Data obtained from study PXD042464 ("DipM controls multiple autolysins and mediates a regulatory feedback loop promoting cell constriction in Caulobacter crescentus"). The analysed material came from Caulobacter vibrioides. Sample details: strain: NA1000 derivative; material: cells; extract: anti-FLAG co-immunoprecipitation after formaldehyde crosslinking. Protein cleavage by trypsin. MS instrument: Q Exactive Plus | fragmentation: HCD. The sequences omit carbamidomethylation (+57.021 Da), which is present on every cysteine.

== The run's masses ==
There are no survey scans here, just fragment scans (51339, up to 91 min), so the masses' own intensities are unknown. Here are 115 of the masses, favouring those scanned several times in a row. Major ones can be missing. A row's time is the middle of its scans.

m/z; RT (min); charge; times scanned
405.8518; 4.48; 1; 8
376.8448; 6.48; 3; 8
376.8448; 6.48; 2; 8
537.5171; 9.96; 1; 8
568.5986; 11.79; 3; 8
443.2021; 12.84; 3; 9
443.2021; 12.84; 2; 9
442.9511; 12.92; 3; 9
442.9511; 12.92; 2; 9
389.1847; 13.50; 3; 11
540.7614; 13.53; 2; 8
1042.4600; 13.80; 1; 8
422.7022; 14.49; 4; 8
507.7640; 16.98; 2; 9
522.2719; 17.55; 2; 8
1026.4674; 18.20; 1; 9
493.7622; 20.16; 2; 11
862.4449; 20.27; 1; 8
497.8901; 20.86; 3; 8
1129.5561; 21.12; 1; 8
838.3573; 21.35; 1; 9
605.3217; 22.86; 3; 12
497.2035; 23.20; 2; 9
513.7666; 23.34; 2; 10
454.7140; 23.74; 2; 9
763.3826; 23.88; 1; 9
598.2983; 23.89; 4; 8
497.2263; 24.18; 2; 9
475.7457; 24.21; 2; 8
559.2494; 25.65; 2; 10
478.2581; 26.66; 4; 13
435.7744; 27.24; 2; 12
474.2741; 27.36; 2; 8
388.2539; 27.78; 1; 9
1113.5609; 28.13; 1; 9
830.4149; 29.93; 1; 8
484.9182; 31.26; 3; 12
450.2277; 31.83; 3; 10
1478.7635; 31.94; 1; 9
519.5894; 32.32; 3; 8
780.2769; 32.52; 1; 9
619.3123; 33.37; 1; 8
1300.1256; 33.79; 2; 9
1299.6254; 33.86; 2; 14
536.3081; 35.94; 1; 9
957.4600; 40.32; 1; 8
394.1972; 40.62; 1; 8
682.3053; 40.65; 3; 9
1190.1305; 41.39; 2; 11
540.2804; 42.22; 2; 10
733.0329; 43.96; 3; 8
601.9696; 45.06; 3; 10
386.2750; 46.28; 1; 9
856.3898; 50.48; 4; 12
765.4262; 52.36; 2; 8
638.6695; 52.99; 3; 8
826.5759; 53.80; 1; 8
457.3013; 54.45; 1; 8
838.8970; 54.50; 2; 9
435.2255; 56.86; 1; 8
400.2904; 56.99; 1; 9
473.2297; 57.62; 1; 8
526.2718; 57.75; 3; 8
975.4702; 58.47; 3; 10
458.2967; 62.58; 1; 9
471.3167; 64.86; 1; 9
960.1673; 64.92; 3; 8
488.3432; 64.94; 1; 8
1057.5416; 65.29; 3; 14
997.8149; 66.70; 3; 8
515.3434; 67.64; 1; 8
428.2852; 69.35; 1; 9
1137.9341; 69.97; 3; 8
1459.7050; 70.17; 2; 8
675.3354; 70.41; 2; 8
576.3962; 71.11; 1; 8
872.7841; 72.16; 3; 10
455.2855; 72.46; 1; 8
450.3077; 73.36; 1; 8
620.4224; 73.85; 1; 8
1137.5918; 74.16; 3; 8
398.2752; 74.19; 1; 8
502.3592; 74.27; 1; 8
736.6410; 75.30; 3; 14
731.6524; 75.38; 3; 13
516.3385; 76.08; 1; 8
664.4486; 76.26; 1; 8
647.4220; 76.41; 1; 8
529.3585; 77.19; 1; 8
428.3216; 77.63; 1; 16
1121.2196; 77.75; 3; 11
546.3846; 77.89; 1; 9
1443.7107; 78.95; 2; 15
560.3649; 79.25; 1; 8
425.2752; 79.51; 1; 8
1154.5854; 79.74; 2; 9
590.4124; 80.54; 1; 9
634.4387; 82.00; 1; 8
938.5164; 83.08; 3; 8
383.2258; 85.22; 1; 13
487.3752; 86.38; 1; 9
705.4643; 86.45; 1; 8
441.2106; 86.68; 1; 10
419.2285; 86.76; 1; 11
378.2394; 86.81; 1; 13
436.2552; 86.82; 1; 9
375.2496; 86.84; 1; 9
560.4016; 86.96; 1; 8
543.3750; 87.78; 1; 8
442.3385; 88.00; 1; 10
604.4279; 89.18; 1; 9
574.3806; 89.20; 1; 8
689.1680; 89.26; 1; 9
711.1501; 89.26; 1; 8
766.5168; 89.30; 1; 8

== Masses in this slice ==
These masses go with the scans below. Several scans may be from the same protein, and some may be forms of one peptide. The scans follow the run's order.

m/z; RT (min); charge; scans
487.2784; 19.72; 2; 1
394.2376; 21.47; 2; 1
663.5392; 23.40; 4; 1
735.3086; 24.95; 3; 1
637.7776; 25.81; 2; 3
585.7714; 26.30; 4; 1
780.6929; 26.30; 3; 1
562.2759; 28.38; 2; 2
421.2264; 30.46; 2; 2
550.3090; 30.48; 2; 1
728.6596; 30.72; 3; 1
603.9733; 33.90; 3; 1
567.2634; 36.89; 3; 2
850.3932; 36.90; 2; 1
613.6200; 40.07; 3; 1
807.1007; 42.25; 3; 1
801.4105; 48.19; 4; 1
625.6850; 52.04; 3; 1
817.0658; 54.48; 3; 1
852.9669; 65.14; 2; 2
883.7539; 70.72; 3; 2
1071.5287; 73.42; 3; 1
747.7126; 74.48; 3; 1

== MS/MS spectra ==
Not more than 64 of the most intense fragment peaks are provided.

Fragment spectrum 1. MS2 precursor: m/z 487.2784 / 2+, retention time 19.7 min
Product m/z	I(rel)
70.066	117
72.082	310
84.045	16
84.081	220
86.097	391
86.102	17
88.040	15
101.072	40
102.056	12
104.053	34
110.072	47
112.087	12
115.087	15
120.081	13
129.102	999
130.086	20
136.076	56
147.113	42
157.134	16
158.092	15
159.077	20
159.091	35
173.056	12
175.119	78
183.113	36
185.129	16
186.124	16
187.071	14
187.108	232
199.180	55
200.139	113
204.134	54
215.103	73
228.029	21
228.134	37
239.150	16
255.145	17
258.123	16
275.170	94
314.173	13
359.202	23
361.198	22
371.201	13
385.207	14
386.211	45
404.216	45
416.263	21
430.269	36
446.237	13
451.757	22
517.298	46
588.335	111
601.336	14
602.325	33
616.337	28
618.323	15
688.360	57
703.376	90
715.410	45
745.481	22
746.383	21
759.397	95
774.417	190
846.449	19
Peak annotations: 147.113 -> y1, 204.134 -> y2, 275.170 -> y3, 404.216 -> y4, 517.298 -> y5, 588.335 -> y6, 774.417 -> y7, 451.757 -> y8^2+, 200.139 -> b2, 386.211 -> b3, 129.102 -> y1-H2O, 130.086 -> y1-NH3, 186.124 -> y2-H2O, 187.108 -> y2-NH3, 183.113 -> b2-NH3, 314.173 -> int ALE, 385.207 -> int ALEA, 84.045 -> imm E-H2O, 84.081 -> imm K-NH3, 86.097 -> imm L/I, 102.056 -> imm E, 159.091 -> imm W
Rank 1: AKWALEAGK [very strong]

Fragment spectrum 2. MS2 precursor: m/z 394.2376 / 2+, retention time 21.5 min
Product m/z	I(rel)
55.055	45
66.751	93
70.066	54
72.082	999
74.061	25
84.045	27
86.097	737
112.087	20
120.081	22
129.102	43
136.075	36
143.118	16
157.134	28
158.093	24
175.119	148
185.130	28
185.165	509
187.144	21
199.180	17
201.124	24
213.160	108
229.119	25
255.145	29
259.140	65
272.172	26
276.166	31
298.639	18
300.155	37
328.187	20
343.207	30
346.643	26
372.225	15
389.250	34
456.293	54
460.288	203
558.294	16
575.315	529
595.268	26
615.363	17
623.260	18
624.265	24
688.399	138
Peak annotations: 175.119 -> y1, 276.166 -> y2, 389.250 -> y3, 460.288 -> y4, 575.315 -> y5, 688.399 -> y6, 213.160 -> b2, 328.187 -> b3, 158.093 -> y1-NH3, 259.140 -> y2-NH3, 372.225 -> y3-NH3, 558.294 -> y5-NH3, 185.165 -> a2, 157.134 -> int AI-CO, 185.130 -> int AI, 201.124 -> int LD-CO, 229.119 -> int LD, 300.155 -> int LDA, 72.082 -> imm V, 74.061 -> imm T, 86.097 -> imm L/I, 112.087 -> imm R-NH3
Rank 1: VLDAITR [strong] or VIDAITR [very weak]

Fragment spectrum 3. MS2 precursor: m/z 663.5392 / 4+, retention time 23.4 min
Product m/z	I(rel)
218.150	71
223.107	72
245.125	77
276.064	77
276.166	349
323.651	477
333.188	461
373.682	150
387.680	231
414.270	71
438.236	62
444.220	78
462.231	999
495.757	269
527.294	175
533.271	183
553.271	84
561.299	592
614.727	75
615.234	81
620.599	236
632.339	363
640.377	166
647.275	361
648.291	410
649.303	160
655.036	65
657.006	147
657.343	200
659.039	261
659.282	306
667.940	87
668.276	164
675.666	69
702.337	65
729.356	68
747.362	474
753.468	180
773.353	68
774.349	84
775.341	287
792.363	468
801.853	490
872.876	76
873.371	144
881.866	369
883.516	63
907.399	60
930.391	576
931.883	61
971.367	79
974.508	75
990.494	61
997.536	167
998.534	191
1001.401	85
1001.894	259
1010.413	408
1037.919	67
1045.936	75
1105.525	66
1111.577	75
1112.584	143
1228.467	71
Peak annotations: 333.188 -> y3, 462.231 -> y4, 561.299 -> y5, 632.339 -> y6, 747.362 -> y7, 907.399 -> y8, 773.353 -> y13^2+, 801.853 -> y14^2+, 881.866 -> y15^2+, 930.391 -> y16^2+, 620.599 -> y16^3+, 792.363 -> b6, 872.876 -> b14^2+, 1010.413 -> b16^2+, 1045.936 -> b17^2+, 245.125 -> y2-NH3, 444.220 -> y4-H2O, 223.107 -> y4-NH3^2+, 729.356 -> y7-H2O, 647.275 -> b5-NH3, 323.651 -> b5-H2O^2+, 774.349 -> b6-H2O, 775.341 -> b6-NH3, 387.680 -> b6-H2O^2+, 1001.401 -> b16-H2O^2+, 1001.894 -> b16-NH3^2+, 659.039 -> precursor-H2O^4+, 659.282 -> precursor-NH3^4+, 276.064 -> int CD, 873.371 -> b14^2+ 13C
Rank 1: QYRTDQPCGDRFGYCDAVEASR [strong]
Probably mixed in: RQIEILEDGGKVDQETR (3+), giving 276.166 -> y2, 527.294 -> b4, 533.271 -> y4, 640.377 -> b5, 648.291 -> y5, 997.536 -> b8, 1111.577 -> b10

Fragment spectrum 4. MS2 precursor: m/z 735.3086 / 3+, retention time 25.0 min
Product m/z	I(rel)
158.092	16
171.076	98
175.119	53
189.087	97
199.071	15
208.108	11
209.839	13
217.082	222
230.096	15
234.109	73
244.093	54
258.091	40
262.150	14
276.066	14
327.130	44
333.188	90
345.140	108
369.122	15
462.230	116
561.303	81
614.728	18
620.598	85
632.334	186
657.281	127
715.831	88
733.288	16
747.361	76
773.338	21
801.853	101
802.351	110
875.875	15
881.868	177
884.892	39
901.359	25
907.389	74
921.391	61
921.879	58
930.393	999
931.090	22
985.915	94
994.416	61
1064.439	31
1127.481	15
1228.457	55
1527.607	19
Compared with scan 3, this peptide measures about 447.22 Da lighter. The peaks in common include that scan's y6, y7, y8, y13^2+, y14^2+, y15^2+, y16^2+ and y16^3+. Moved by the same mass: scan 3's b6 to 345.140 (b3 here).
Peak annotations: 175.119 -> y1, 262.150 -> y2, 333.188 -> y3, 462.230 -> y4, 561.303 -> y5, 632.334 -> y6, 747.361 -> y7, 907.389 -> y8, 1127.481 -> y10, 715.831 -> y12^2+, 773.338 -> y13^2+, 801.853 -> y14^2+, 881.868 -> y15^2+, 930.393 -> y16^2+, 620.598 -> y16^3+, 994.416 -> y17^2+, 217.082 -> b2, 345.140 -> b3, 158.092 -> y1-NH3, 921.391 -> y16-H2O^2+, 921.879 -> y16-NH3^2+, 985.915 -> y17-NH3^2+, 199.071 -> b2-H2O, 327.130 -> b3-H2O, 189.087 -> a2, 230.096 -> int PC-CO, 244.093 -> int DQ, 258.091 -> int PC, 276.066 -> int CD, 802.351 -> y14^2+ 13C
Rank 1: TDQPCGDRFGYCDAVEASR [very strong]

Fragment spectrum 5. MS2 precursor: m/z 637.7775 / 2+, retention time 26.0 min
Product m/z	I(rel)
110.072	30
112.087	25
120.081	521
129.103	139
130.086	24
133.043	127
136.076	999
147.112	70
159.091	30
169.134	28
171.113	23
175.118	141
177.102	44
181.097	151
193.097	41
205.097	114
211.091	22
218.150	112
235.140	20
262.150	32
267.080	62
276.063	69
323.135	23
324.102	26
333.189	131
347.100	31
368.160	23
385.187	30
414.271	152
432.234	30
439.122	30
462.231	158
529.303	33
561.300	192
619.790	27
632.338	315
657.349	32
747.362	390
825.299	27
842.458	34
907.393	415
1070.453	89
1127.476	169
Compared with scan 4, this peptide measures about 929.36 Da lighter. Recurring here: scan 4's y2, y3, y4, y5, y6, y7, y8 and y10.
Peak annotations: 175.118 -> y1, 262.150 -> y2, 333.189 -> y3, 462.231 -> y4, 561.300 -> y5, 632.338 -> y6, 747.362 -> y7, 907.393 -> y8, 1070.453 -> y9, 1127.476 -> y10, 205.097 -> b2, 368.160 -> b3, 177.102 -> a2, 171.113 -> int AV, 276.063 -> int CD, 324.102 -> int YC, 347.100 -> int CDA, 112.087 -> imm R-NH3, 120.081 -> imm F, 133.043 -> imm C(cam), 136.076 -> imm Y
Rank 1: FGYCDAVEASR [very strong]

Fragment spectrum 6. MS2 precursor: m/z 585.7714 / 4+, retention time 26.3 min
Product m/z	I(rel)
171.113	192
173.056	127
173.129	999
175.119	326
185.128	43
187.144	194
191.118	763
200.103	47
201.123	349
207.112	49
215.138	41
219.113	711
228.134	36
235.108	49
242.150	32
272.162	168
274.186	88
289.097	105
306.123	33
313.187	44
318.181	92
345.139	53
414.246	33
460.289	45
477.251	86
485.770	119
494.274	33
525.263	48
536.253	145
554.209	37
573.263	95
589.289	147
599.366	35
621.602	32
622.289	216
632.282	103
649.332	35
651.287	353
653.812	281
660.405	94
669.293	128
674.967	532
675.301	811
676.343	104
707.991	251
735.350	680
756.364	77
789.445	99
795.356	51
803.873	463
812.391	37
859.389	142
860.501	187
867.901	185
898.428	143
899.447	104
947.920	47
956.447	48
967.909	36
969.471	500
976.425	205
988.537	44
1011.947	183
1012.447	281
Peak annotations: 175.119 -> y1, 525.263 -> y8^2+, 589.289 -> y9^2+, 653.812 -> y10^2+, 735.350 -> y11^2+, 803.873 -> y12^2+, 536.253 -> y12^3+, 867.901 -> y13^2+, 947.920 -> y14^2+, 632.282 -> y14^3+, 976.425 -> y15^2+, 651.287 -> y15^3+, 1011.947 -> y16^2+, 674.967 -> y16^3+, 707.991 -> y17^3+, 219.113 -> b2, 318.181 -> b3, 795.356 -> y12-NH3^2+, 859.389 -> y13-NH3^2+, 967.909 -> y15-NH3^2+, 191.118 -> a2, 171.113 -> int AV, 207.112 -> int AY-CO, 228.134 -> int VAG, 235.108 -> int AY, 242.150 -> int AVA, 289.097 -> int CQ, 675.301 -> y16^3+ 13C, 1012.447 -> y16^2+ 13C
Rank 1: FAVAGCQHYEQGYYTAYRR [very strong]

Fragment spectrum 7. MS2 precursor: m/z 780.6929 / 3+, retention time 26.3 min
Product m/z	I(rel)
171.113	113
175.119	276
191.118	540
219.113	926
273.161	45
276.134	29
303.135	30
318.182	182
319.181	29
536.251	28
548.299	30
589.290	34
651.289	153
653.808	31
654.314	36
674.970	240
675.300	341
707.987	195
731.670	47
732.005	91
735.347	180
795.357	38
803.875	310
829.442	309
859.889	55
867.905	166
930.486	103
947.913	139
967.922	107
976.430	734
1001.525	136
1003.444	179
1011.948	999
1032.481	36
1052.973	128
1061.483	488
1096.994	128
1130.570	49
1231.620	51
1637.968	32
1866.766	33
The same neutral mass as scan 6, at another charge and at about the same time. The peaks in common include that scan's y11^2+, y12^2+, y13^2+, y14^2+, y15^2+, y16^2+, y16^3+ and y17^3+.
Peak annotations: 175.119 -> y1, 829.442 -> y6, 589.290 -> y9^2+, 653.808 -> y10^2+, 735.347 -> y11^2+, 803.875 -> y12^2+, 867.905 -> y13^2+, 947.913 -> y14^2+, 976.430 -> y15^2+, 1011.948 -> y16^2+, 674.970 -> y16^3+, 1061.483 -> y17^2+, 707.987 -> y17^3+, 1096.994 -> y18^2+, 731.670 -> y18^3+, 219.113 -> b2, 318.182 -> b3, 548.299 -> y4-NH3, 1032.481 -> y8-NH3, 795.357 -> y12-NH3^2+, 967.922 -> y15-NH3^2+, 1003.444 -> y16-NH3^2+, 1052.973 -> y17-NH3^2+, 191.118 -> a2, 171.113 -> int AV, 654.314 -> y10^2+ 13C, 675.300 -> y16^3+ 13C, 732.005 -> y18^3+ 13C
Rank 1: FAVAGCQHYEQGYYTAYRR [very strong]

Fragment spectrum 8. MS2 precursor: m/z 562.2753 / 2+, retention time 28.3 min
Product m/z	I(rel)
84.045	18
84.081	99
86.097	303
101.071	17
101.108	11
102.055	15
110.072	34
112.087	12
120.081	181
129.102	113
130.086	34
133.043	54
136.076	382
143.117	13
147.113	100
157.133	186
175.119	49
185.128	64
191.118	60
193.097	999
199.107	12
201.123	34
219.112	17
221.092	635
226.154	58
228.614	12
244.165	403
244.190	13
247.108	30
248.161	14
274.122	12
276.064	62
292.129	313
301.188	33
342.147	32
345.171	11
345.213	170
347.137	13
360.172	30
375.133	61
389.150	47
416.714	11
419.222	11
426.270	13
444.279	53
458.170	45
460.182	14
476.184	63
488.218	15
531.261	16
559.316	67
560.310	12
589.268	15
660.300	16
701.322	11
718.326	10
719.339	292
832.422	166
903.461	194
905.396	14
Peak annotations: 147.113 -> y1, 244.165 -> y2, 345.213 -> y3, 444.279 -> y4, 719.339 -> y6, 360.172 -> y6^2+, 832.422 -> y7, 416.714 -> y7^2+, 903.461 -> y8, 221.092 -> b2, 292.129 -> b3, 129.102 -> y1-H2O, 130.086 -> y1-NH3, 226.154 -> y2-H2O, 426.270 -> y4-H2O, 701.322 -> y6-H2O, 274.122 -> b3-H2O, 193.097 -> a2, 157.133 -> int AL-CO, 185.128 -> int AL, 199.107 -> int TP, 201.123 -> int VT, 276.064 -> int CD, 375.133 -> int CDV, 389.150 -> int LCD, 460.182 -> int ALCD, 476.184 -> int CDVT, 488.218 -> int LCDV, 84.081 -> imm K-NH3, 86.097 -> imm L/I, 101.108 -> imm K, 133.043 -> imm C(cam), 136.076 -> imm Y
Rank 1: GYALCDVTPK [very strong]

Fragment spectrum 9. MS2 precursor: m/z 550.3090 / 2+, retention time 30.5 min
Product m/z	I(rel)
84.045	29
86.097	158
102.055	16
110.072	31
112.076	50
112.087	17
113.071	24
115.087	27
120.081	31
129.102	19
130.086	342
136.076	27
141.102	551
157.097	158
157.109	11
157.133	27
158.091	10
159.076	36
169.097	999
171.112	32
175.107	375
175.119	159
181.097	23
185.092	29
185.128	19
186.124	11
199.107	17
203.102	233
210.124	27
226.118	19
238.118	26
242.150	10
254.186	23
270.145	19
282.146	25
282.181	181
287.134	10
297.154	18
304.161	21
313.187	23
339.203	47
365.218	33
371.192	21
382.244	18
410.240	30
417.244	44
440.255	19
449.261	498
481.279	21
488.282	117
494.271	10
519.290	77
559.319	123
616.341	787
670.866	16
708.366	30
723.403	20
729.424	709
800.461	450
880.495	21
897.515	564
Peak annotations: 175.119 -> y1, 304.161 -> y2, 417.244 -> y3, 488.282 -> y4, 559.319 -> y5, 616.341 -> y6, 729.424 -> y7, 365.218 -> y7^2+, 800.461 -> y8, 897.515 -> y9, 449.261 -> y9^2+, 203.102 -> b2, 371.192 -> b4, 157.109 -> y1-H2O, 158.091 -> y1-NH3, 287.134 -> y2-NH3, 880.495 -> y9-NH3, 440.255 -> y9-H2O^2+, 185.092 -> b2-H2O, 282.146 -> b3-H2O, 175.107 -> a2, 141.102 -> int PA-CO, 157.133 -> int AL-CO, 169.097 -> int PA, 171.112 -> int LG, 181.097 -> int TP-H2O, 185.128 -> int AL, 199.107 -> int TP, 242.150 -> int ALG, 270.145 -> int TPA, 282.181 -> int PAL, 313.187 -> int ALGA, 339.203 -> int PALG, 410.240 -> int PALGA, 481.279 -> int PALGAA, 84.045 -> imm E-H2O, 86.097 -> imm L/I, 102.055 -> imm E, 112.087 -> imm R-NH3
Rank 1: TTPALGAALER [very strong]

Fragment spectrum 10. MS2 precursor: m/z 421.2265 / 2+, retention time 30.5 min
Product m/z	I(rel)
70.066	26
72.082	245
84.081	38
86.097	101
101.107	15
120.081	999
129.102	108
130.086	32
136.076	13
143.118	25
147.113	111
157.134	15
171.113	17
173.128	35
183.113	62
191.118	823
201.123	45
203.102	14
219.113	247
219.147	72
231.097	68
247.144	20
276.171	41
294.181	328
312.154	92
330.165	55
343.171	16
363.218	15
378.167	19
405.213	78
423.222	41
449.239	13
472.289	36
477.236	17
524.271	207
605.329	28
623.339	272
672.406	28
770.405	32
Peak annotations: 147.113 -> y1, 294.181 -> y2, 423.222 -> y3, 524.271 -> y4, 623.339 -> y5, 770.405 -> y6, 219.113 -> b2, 129.102 -> y1-H2O, 130.086 -> y1-NH3, 276.171 -> y2-H2O, 405.213 -> y3-H2O, 605.329 -> y5-H2O, 191.118 -> a2, 173.128 -> int VT-CO, 183.113 -> int VT-H2O, 201.123 -> int VT, 203.102 -> int TE-CO, 219.147 -> int FV-CO, 231.097 -> int TE, 247.144 -> int FV, 312.154 -> int VTE-H2O, 330.165 -> int VTE, 378.167 -> int TEF, 477.236 -> int FVTE, 72.082 -> imm V, 84.081 -> imm K-NH3, 101.107 -> imm K, 120.081 -> imm F
Rank 1: AFVTEFK [very strong]

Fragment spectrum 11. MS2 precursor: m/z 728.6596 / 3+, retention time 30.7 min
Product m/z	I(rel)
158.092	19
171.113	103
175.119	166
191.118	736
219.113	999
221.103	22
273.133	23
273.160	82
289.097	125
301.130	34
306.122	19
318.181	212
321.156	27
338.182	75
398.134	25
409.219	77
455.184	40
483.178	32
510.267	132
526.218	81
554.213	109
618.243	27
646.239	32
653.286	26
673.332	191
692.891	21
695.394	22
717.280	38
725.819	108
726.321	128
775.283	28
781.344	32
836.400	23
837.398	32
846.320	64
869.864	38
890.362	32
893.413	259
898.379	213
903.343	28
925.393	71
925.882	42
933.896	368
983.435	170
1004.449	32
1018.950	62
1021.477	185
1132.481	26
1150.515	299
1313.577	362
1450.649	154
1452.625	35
Compared with scan 6, this peptide measures about 156.10 Da lighter. Shared peaks include that scan's b2, b3 and y1. Shifted by that mass, divided by the ion's charge: scan 6's y12^2+ to 725.819 (y11^2+ here), y14^2+ to 869.864 (y13^2+ here), y15^2+ to 898.379 (y14^2+ here), y16^2+ to 933.896 (y15^2+ here).
Peak annotations: 175.119 -> y1, 338.182 -> y2, 409.219 -> y3, 510.267 -> y4, 673.332 -> y5, 836.400 -> y6, 893.413 -> y7, 1021.477 -> y8, 1150.515 -> y9, 1313.577 -> y10, 1450.649 -> y11, 725.819 -> y11^2+, 869.864 -> y13^2+, 898.379 -> y14^2+, 933.896 -> y15^2+, 983.435 -> y16^2+, 1018.950 -> y17^2+, 219.113 -> b2, 318.181 -> b3, 158.092 -> y1-NH3, 321.156 -> y2-NH3, 1004.449 -> y8-NH3, 781.344 -> y12-NH3^2+, 925.393 -> y15-NH3^2+, 191.118 -> a2, 171.113 -> int AV, 273.133 -> int HY-CO, 289.097 -> int CQ, 301.130 -> int HY, 483.178 -> int GCQH, 726.321 -> y11^2+ 13C
Rank 1: FAVAGCQHYEQGYYTAYR [very strong]

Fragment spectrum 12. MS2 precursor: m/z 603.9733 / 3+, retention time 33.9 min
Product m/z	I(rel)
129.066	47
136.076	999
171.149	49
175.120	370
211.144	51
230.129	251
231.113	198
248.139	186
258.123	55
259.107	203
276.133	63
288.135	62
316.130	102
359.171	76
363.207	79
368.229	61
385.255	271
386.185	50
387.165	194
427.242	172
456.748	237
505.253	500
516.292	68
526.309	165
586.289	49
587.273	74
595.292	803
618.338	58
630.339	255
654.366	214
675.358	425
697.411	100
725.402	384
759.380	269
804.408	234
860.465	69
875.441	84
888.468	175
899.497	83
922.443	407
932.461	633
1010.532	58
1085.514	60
Peak annotations: 175.120 -> y1, 385.255 -> y3, 516.292 -> y4, 630.339 -> y5, 759.380 -> y6, 922.443 -> y7, 1085.514 -> y8, 427.242 -> b4, 526.309 -> b5, 654.366 -> b6, 725.402 -> b7, 363.207 -> b7^2+, 888.468 -> b8, 368.229 -> y3-NH3, 697.411 -> a7, 211.144 -> int PL, 136.076 -> imm Y
Rank 1: RQAAVQAYYENMPLR [very strong]

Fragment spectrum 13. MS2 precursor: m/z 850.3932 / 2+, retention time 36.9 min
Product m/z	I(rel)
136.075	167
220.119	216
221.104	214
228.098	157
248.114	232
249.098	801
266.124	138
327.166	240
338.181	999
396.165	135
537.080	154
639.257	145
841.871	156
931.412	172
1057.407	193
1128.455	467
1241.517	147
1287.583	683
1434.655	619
Peak annotations: 338.181 -> y2, 931.412 -> y7, 1287.583 -> y11, 1434.655 -> y12, 266.124 -> b2, 248.114 -> b2-H2O, 249.098 -> b2-NH3, 396.165 -> b3-NH3, 639.257 -> b6-NH3, 841.871 -> precursor-NH3^2+, 136.075 -> imm Y
Rank 1: QHFGGEIYSLDDYR [strong]

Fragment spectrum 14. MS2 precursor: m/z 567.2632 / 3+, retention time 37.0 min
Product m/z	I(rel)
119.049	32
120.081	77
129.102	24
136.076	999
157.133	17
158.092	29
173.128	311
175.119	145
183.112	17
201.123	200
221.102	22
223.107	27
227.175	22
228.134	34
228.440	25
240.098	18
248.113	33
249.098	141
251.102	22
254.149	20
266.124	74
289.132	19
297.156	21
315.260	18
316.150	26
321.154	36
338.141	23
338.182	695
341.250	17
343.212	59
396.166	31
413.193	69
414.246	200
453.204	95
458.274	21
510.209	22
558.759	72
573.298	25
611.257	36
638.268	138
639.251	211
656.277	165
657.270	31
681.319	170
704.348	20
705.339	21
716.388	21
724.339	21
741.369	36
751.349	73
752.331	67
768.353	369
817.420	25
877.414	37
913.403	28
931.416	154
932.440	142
Same neutral mass as scan 13, in a different charge state and at about the same time. The peaks in common include scan 13's b2, y2 and y7.
Peak annotations: 175.119 -> y1, 338.182 -> y2, 453.204 -> y3, 681.319 -> y5, 768.353 -> y6, 931.416 -> y7, 266.124 -> b2, 413.193 -> b3, 656.277 -> b6, 158.092 -> y1-NH3, 321.154 -> y2-NH3, 913.403 -> y7-H2O, 248.113 -> b2-H2O, 249.098 -> b2-NH3, 396.166 -> b3-NH3, 510.209 -> b5-NH3, 638.268 -> b6-H2O, 639.251 -> b6-NH3, 751.349 -> b7-H2O, 752.331 -> b7-NH3, 173.128 -> int SL-CO, 183.112 -> int SL-H2O, 201.123 -> int SL, 223.107 -> int YS-CO, 251.102 -> int YS, 316.150 -> int SLD, 120.081 -> imm F, 136.076 -> imm Y
Rank 1: QHFGGEIYSLDDYR [very strong]

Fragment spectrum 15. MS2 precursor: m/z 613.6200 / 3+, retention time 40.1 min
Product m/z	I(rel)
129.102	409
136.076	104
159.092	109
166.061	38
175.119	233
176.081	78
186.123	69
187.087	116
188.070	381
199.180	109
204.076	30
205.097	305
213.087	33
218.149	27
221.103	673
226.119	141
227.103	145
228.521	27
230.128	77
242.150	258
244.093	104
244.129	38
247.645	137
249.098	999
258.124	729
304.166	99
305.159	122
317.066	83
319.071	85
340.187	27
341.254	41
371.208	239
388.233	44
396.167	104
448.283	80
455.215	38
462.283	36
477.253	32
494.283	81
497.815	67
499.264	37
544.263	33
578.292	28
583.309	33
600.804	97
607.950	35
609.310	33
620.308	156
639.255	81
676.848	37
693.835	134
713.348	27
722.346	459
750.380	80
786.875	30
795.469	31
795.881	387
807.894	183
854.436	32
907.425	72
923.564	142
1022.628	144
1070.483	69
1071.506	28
Peak annotations: 175.119 -> y1, 494.283 -> y3, 247.645 -> y3^2+, 609.310 -> y4, 305.159 -> y4^2+, 544.263 -> y8^2+, 600.804 -> y9^2+, 693.835 -> y11^2+, 722.346 -> y12^2+, 795.881 -> y13^2+, 249.098 -> b2, 396.167 -> b3, 639.255 -> b6, 477.253 -> y3-NH3, 907.425 -> y7-NH3, 1070.483 -> y8-NH3, 713.348 -> y12-H2O^2+, 786.875 -> y13-H2O^2+, 221.103 -> a2, 607.950 -> precursor-NH3^3+, 205.097 -> int FG, 244.093 -> int GGE, 136.076 -> imm Y
Rank 1: [Gln->pyro-Glu]-QHFGGEIYSLDDYRR [very strong]

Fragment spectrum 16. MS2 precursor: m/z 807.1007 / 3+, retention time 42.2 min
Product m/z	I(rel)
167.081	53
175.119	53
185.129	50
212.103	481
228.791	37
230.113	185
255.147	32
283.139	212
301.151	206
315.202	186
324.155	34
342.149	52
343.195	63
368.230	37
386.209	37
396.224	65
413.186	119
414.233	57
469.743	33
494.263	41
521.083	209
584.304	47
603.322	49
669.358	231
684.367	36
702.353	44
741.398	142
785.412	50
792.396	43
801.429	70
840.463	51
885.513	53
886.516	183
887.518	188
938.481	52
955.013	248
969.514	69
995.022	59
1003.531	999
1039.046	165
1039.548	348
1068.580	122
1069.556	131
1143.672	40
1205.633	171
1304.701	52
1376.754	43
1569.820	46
Peak annotations: 175.119 -> y1, 386.209 -> y3, 684.367 -> y6, 741.398 -> y7, 840.463 -> y8, 969.514 -> y9, 1068.580 -> y10, 1205.633 -> y11, 603.322 -> y11^2+, 1304.701 -> y12, 1569.820 -> y15, 785.412 -> y15^2+, 955.013 -> y18^2+, 1003.531 -> y19^2+, 1039.046 -> y20^2+, 230.113 -> b3, 343.195 -> b4, 414.233 -> b5, 995.022 -> y19-NH3^2+, 212.103 -> b3-H2O, 396.224 -> b5-H2O, 315.202 -> a4, 801.429 -> precursor-NH3^3+, 185.129 -> int AI, 324.155 -> int PPE, 494.263 -> int PPELG, 1039.548 -> y20^2+ 13C
Rank 1: GTAIAPPELGHAVHVEVGGLQPNR [very strong]

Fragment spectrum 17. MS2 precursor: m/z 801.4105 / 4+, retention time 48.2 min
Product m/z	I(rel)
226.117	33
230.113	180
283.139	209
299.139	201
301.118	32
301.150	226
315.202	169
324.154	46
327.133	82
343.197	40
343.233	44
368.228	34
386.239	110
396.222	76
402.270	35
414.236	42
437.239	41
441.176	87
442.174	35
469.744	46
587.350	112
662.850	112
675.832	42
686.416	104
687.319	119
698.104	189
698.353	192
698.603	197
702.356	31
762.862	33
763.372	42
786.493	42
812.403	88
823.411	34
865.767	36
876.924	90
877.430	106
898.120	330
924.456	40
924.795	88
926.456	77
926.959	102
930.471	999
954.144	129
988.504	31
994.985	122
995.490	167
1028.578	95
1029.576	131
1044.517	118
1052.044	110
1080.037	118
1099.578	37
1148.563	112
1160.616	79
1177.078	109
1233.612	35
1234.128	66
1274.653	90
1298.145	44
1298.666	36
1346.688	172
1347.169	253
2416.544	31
Relative to scan 16, the neutral mass is about 783.33 Da heavier. The peaks in common include scan 16's b3, b4 and b5. Moved by the same mass, divided by the ion's charge: scan 16's y11^2+ to 994.985 (y16^2+ here), y15^2+ to 1177.078 (y20^2+ here), y18^2+ to 1346.688 (y23^2+ here).
Peak annotations: 687.319 -> y4, 762.862 -> y12^2+, 812.403 -> y13^2+, 876.924 -> y14^2+, 926.456 -> y15^2+, 994.985 -> y16^2+, 1044.517 -> y17^2+, 1080.037 -> y18^2+, 1148.563 -> y19^2+, 1177.078 -> y20^2+, 1233.612 -> y21^2+, 1298.145 -> y22^2+, 865.767 -> y22^3+, 1346.688 -> y23^2+, 898.120 -> y23^3+, 930.471 -> y24^3+, 954.144 -> y25^3+, 230.113 -> b3, 343.197 -> b4, 414.236 -> b5, 396.222 -> b5-H2O, 315.202 -> a4, 386.239 -> a5, 226.117 -> int QP, 324.154 -> int PPE, 437.239 -> int PPEL, 877.430 -> y14^2+ 13C, 926.959 -> y15^2+ 13C, 995.490 -> y16^2+ 13C
Rank 1: GTAIAPPELGHAVHVEVGGLQPNRDYWYR [very strong]
Probably mixed in: YYNMDQVVGQALAK (2+), giving 327.133 -> b2, 402.270 -> y4, 441.176 -> b3, 587.350 -> y6, 686.416 -> y7

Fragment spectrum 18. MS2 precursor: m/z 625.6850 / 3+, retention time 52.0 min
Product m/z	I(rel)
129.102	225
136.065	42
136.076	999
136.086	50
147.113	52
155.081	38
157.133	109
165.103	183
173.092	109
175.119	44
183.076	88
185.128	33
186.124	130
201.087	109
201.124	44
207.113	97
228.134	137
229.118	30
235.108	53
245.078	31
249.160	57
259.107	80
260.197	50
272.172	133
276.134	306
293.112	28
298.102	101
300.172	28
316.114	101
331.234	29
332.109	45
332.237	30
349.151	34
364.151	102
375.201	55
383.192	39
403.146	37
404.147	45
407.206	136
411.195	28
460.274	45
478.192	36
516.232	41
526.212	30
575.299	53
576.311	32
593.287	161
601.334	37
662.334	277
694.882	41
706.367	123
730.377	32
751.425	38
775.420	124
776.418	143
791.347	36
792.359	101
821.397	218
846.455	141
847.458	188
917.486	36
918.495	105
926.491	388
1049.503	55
Peak annotations: 175.119 -> y1, 272.172 -> y2, 601.334 -> y5, 730.377 -> y6, 926.491 -> y8, 276.134 -> b2, 375.201 -> b3, 259.107 -> b2-NH3, 136.076 -> imm Y
Rank 1: FQVLYLGKPVESLEPR [strong]
Probably mixed in: INAYEAEYAALSDEALK (3+), giving 147.113 -> y1, 228.134 -> b2, 260.197 -> y2, 331.234 -> y3, 460.274 -> y4, 662.334 -> y6, 775.420 -> y7, 846.455 -> y8

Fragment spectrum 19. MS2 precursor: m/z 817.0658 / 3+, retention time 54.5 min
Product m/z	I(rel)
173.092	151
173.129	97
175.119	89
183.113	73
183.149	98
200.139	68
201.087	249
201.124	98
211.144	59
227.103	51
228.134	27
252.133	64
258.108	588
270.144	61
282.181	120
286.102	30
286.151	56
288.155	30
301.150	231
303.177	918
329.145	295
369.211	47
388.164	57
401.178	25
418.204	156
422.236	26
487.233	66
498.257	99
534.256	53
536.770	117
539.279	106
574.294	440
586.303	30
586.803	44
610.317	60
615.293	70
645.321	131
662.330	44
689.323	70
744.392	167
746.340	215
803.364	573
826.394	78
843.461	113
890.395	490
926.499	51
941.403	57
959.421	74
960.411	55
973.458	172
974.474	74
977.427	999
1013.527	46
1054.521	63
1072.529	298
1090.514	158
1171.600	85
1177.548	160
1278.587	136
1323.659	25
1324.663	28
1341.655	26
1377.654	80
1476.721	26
Peak annotations: 175.119 -> y1, 303.177 -> y2, 418.204 -> y3, 574.294 -> y5, 689.323 -> y6, 746.340 -> y7, 803.364 -> y8, 890.395 -> y9, 977.427 -> y10, 1090.514 -> y11, 1177.548 -> y12, 1278.587 -> y13, 1377.654 -> y14, 1476.721 -> y15, 201.087 -> b2, 258.108 -> b3, 329.145 -> b4, 539.279 -> b6, 610.317 -> b7, 826.394 -> b9, 973.458 -> b10, 1072.529 -> b11, 1171.600 -> b12, 286.151 -> y2-NH3, 401.178 -> y3-NH3, 959.421 -> y10-H2O, 1054.521 -> b11-H2O, 1341.655 -> b14-H2O, 173.092 -> a2, 301.150 -> a4, 173.129 -> int VT-CO, 183.113 -> int VT-H2O, 183.149 -> int PI-CO, 201.124 -> int VT, 211.144 -> int PI, 270.144 -> int VTS-H2O, 282.181 -> int API, 288.155 -> int VTS, 369.211 -> int PIAS, 498.257 -> int PIASE, 645.321 -> int PIASEF
Rank 1: AEGAPIASEFVVTSISSGGDGVDQR [very strong]

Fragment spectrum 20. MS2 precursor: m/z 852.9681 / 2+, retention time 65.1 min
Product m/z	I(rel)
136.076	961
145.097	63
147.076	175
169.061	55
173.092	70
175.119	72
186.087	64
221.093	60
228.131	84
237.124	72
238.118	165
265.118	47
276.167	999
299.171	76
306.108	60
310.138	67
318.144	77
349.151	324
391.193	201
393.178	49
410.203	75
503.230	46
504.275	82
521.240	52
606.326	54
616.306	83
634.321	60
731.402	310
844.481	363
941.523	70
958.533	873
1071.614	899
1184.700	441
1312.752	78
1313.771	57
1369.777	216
Peak annotations: 175.119 -> y1, 276.167 -> y2, 391.193 -> y3, 504.275 -> y4, 731.402 -> y6, 844.481 -> y7, 958.533 -> y8, 1071.614 -> y9, 1184.700 -> y10, 1312.752 -> y11, 1369.777 -> y12, 173.092 -> b2, 393.178 -> b4, 521.240 -> b5, 634.321 -> b6, 318.144 -> b3-H2O, 503.230 -> b5-H2O, 616.306 -> b6-H2O, 145.097 -> a2, 606.326 -> a6, 186.087 -> int GQ, 221.093 -> int YG, 237.124 -> int TY-CO, 265.118 -> int TY, 299.171 -> int GQL, 349.151 -> int YGQ, 136.076 -> imm Y
Rank 1: ATYGQLLNLNLLDTR [very strong]

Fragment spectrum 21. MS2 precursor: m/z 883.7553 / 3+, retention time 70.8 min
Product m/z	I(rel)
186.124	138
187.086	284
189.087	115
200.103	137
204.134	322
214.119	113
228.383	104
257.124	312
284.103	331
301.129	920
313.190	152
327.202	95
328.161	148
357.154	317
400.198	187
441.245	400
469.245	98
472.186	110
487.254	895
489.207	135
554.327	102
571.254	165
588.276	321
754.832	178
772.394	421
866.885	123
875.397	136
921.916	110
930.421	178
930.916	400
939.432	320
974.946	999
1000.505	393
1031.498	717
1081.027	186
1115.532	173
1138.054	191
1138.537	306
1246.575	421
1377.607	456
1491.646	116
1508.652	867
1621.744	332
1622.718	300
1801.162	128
Peak annotations: 204.134 -> y2, 487.254 -> y5, 1000.505 -> y9, 1115.532 -> y10, 1246.575 -> y11, 1377.607 -> y12, 1508.652 -> y13, 754.832 -> y13^2+, 1621.744 -> y14, 875.397 -> y15^2+, 939.432 -> y16^2+, 974.946 -> y17^2+, 1031.498 -> y18^2+, 1081.027 -> y19^2+, 1138.054 -> y20^2+, 189.087 -> b2, 489.207 -> b4, 588.276 -> b5, 772.394 -> b7, 186.124 -> y2-H2O, 187.086 -> y4-NH3^2+, 469.245 -> y5-H2O, 1491.646 -> y13-NH3, 866.885 -> y15-NH3^2+, 930.421 -> y16-H2O^2+, 930.916 -> y16-NH3^2+, 357.154 -> b3-H2O, 472.186 -> b4-NH3, 571.254 -> b5-NH3, 200.103 -> int AQ, 214.119 -> int NV, 257.124 -> int QQ, 301.129 -> int WN, 327.202 -> int NVL, 328.161 -> int AQQ, 400.198 -> int WNV, 441.245 -> int LAQQ
Rank 1: STWNVLAQQIMMMDLDREPGEGK [very strong]

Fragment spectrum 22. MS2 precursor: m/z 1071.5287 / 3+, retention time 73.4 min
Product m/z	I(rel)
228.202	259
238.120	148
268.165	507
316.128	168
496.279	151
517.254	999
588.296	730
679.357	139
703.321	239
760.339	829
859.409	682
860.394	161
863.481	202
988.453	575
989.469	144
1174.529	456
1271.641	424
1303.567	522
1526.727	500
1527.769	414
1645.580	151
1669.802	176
Peak annotations: 517.254 -> y4, 588.296 -> y5, 703.321 -> y6, 760.339 -> y7, 859.409 -> y8, 988.453 -> y9, 1174.529 -> y10, 1303.567 -> y11, 1669.802 -> y15, 863.481 -> b8, 268.165 -> int APV, 316.128 -> int EW, 496.279 -> int PVAVE
Rank 1: LAPEPLEIGYGM[Oxidation]PSAPVAVEWEVGDAPNMR as its M+1 isotope [moderate] or LAPEPLEIGYGMP[Oxidation]SAPVAVEWEVGDAPNMR as its M+1 isotope [very weak]

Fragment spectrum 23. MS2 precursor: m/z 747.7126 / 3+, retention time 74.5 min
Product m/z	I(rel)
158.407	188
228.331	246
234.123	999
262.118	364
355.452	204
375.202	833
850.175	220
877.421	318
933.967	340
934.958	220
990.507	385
Peak annotations: 877.421 -> y15^2+, 933.967 -> y16^2+, 990.507 -> y17^2+, 262.118 -> b2, 375.202 -> b3, 234.123 -> a2
Rank 1: NFIIGVEMTEKELQSAFER [weak]

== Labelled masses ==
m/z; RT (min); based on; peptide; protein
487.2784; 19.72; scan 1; AKWALEAGK; Alkaline phosphatase (A0A0H3C7W8)
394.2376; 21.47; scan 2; VLDAITR; Alkaline phosphatase (A0A0H3C7W8)
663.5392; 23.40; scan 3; QYRTDQPCGDRFGYCDAVEASR; Alkaline phosphatase (A0A0H3C7W8)
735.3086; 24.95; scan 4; TDQPCGDRFGYCDAVEASR; Alkaline phosphatase (A0A0H3C7W8)
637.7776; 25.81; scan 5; FGYCDAVEASR; Alkaline phosphatase (A0A0H3C7W8)
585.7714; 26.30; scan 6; FAVAGCQHYEQGYYTAYRR; Alkaline phosphatase (A0A0H3C7W8)
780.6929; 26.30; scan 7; FAVAGCQHYEQGYYTAYRR; Alkaline phosphatase (A0A0H3C7W8)
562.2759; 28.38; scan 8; GYALCDVTPK; Alkaline phosphatase (A0A0H3C7W8)
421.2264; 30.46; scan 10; AFVTEFK; Alkaline phosphatase (A0A0H3C7W8)
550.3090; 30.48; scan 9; TTPALGAALER; Alkaline phosphatase (A0A0H3C7W8)
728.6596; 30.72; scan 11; FAVAGCQHYEQGYYTAYR; Alkaline phosphatase (A0A0H3C7W8)
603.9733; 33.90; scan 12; RQAAVQAYYENMPLR; Alkaline phosphatase (A0A0H3C7W8)
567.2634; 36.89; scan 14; QHFGGEIYSLDDYR; Alkaline phosphatase (A0A0H3C7W8)
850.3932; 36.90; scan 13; QHFGGEIYSLDDYR; Alkaline phosphatase (A0A0H3C7W8)
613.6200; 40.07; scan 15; [Gln->pyro-Glu]-QHFGGEIYSLDDYRR; Alkaline phosphatase (A0A0H3C7W8)
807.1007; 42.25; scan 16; GTAIAPPELGHAVHVEVGGLQPNR; Alkaline phosphatase (A0A0H3C7W8)
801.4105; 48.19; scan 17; GTAIAPPELGHAVHVEVGGLQPNRDYWYR; Alkaline phosphatase (A0A0H3C7W8)
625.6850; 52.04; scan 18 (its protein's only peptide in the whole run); FQVLYLGKPVESLEPR; Glutathione S-transferase (A0A0H3C5T7) (rests on one peptide)
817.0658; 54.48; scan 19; AEGAPIASEFVVTSISSGGDGVDQR; Alkaline phosphatase (A0A0H3C7W8)
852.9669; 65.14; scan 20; ATYGQLLNLNLLDTR; Alkaline phosphatase (A0A0H3C7W8)
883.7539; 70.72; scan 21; STWNVLAQQIMMMDLDREPGEGK; Alkaline phosphatase (A0A0H3C7W8)
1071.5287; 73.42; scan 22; LAPEPLEIGYGM[Oxidation]PSAPVAVEWEVGDAPNMR as its M+1 isotope (site uncertain); Alkaline phosphatase (A0A0H3C7W8)
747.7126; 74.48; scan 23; NFIIGVEMTEKELQSAFER (uncertain); grpE, if the peptide is right

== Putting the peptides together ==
- Scans 1, 2, 3, 4, 5, 6, 7, 8, 9, 10, 11, 12, 13, 14, 15, 16, 17, 19, 20, 21 and 22: 19 peptides of Alkaline phosphatase (CCNA_01636, A0A0H3C7W8). These scans cover residues 66-95, 101-129, 144-154, 157-175, 212-226, 277-291, 307-343, 364-386, 437-461, 482-505 and 514-522 of its 528 residues.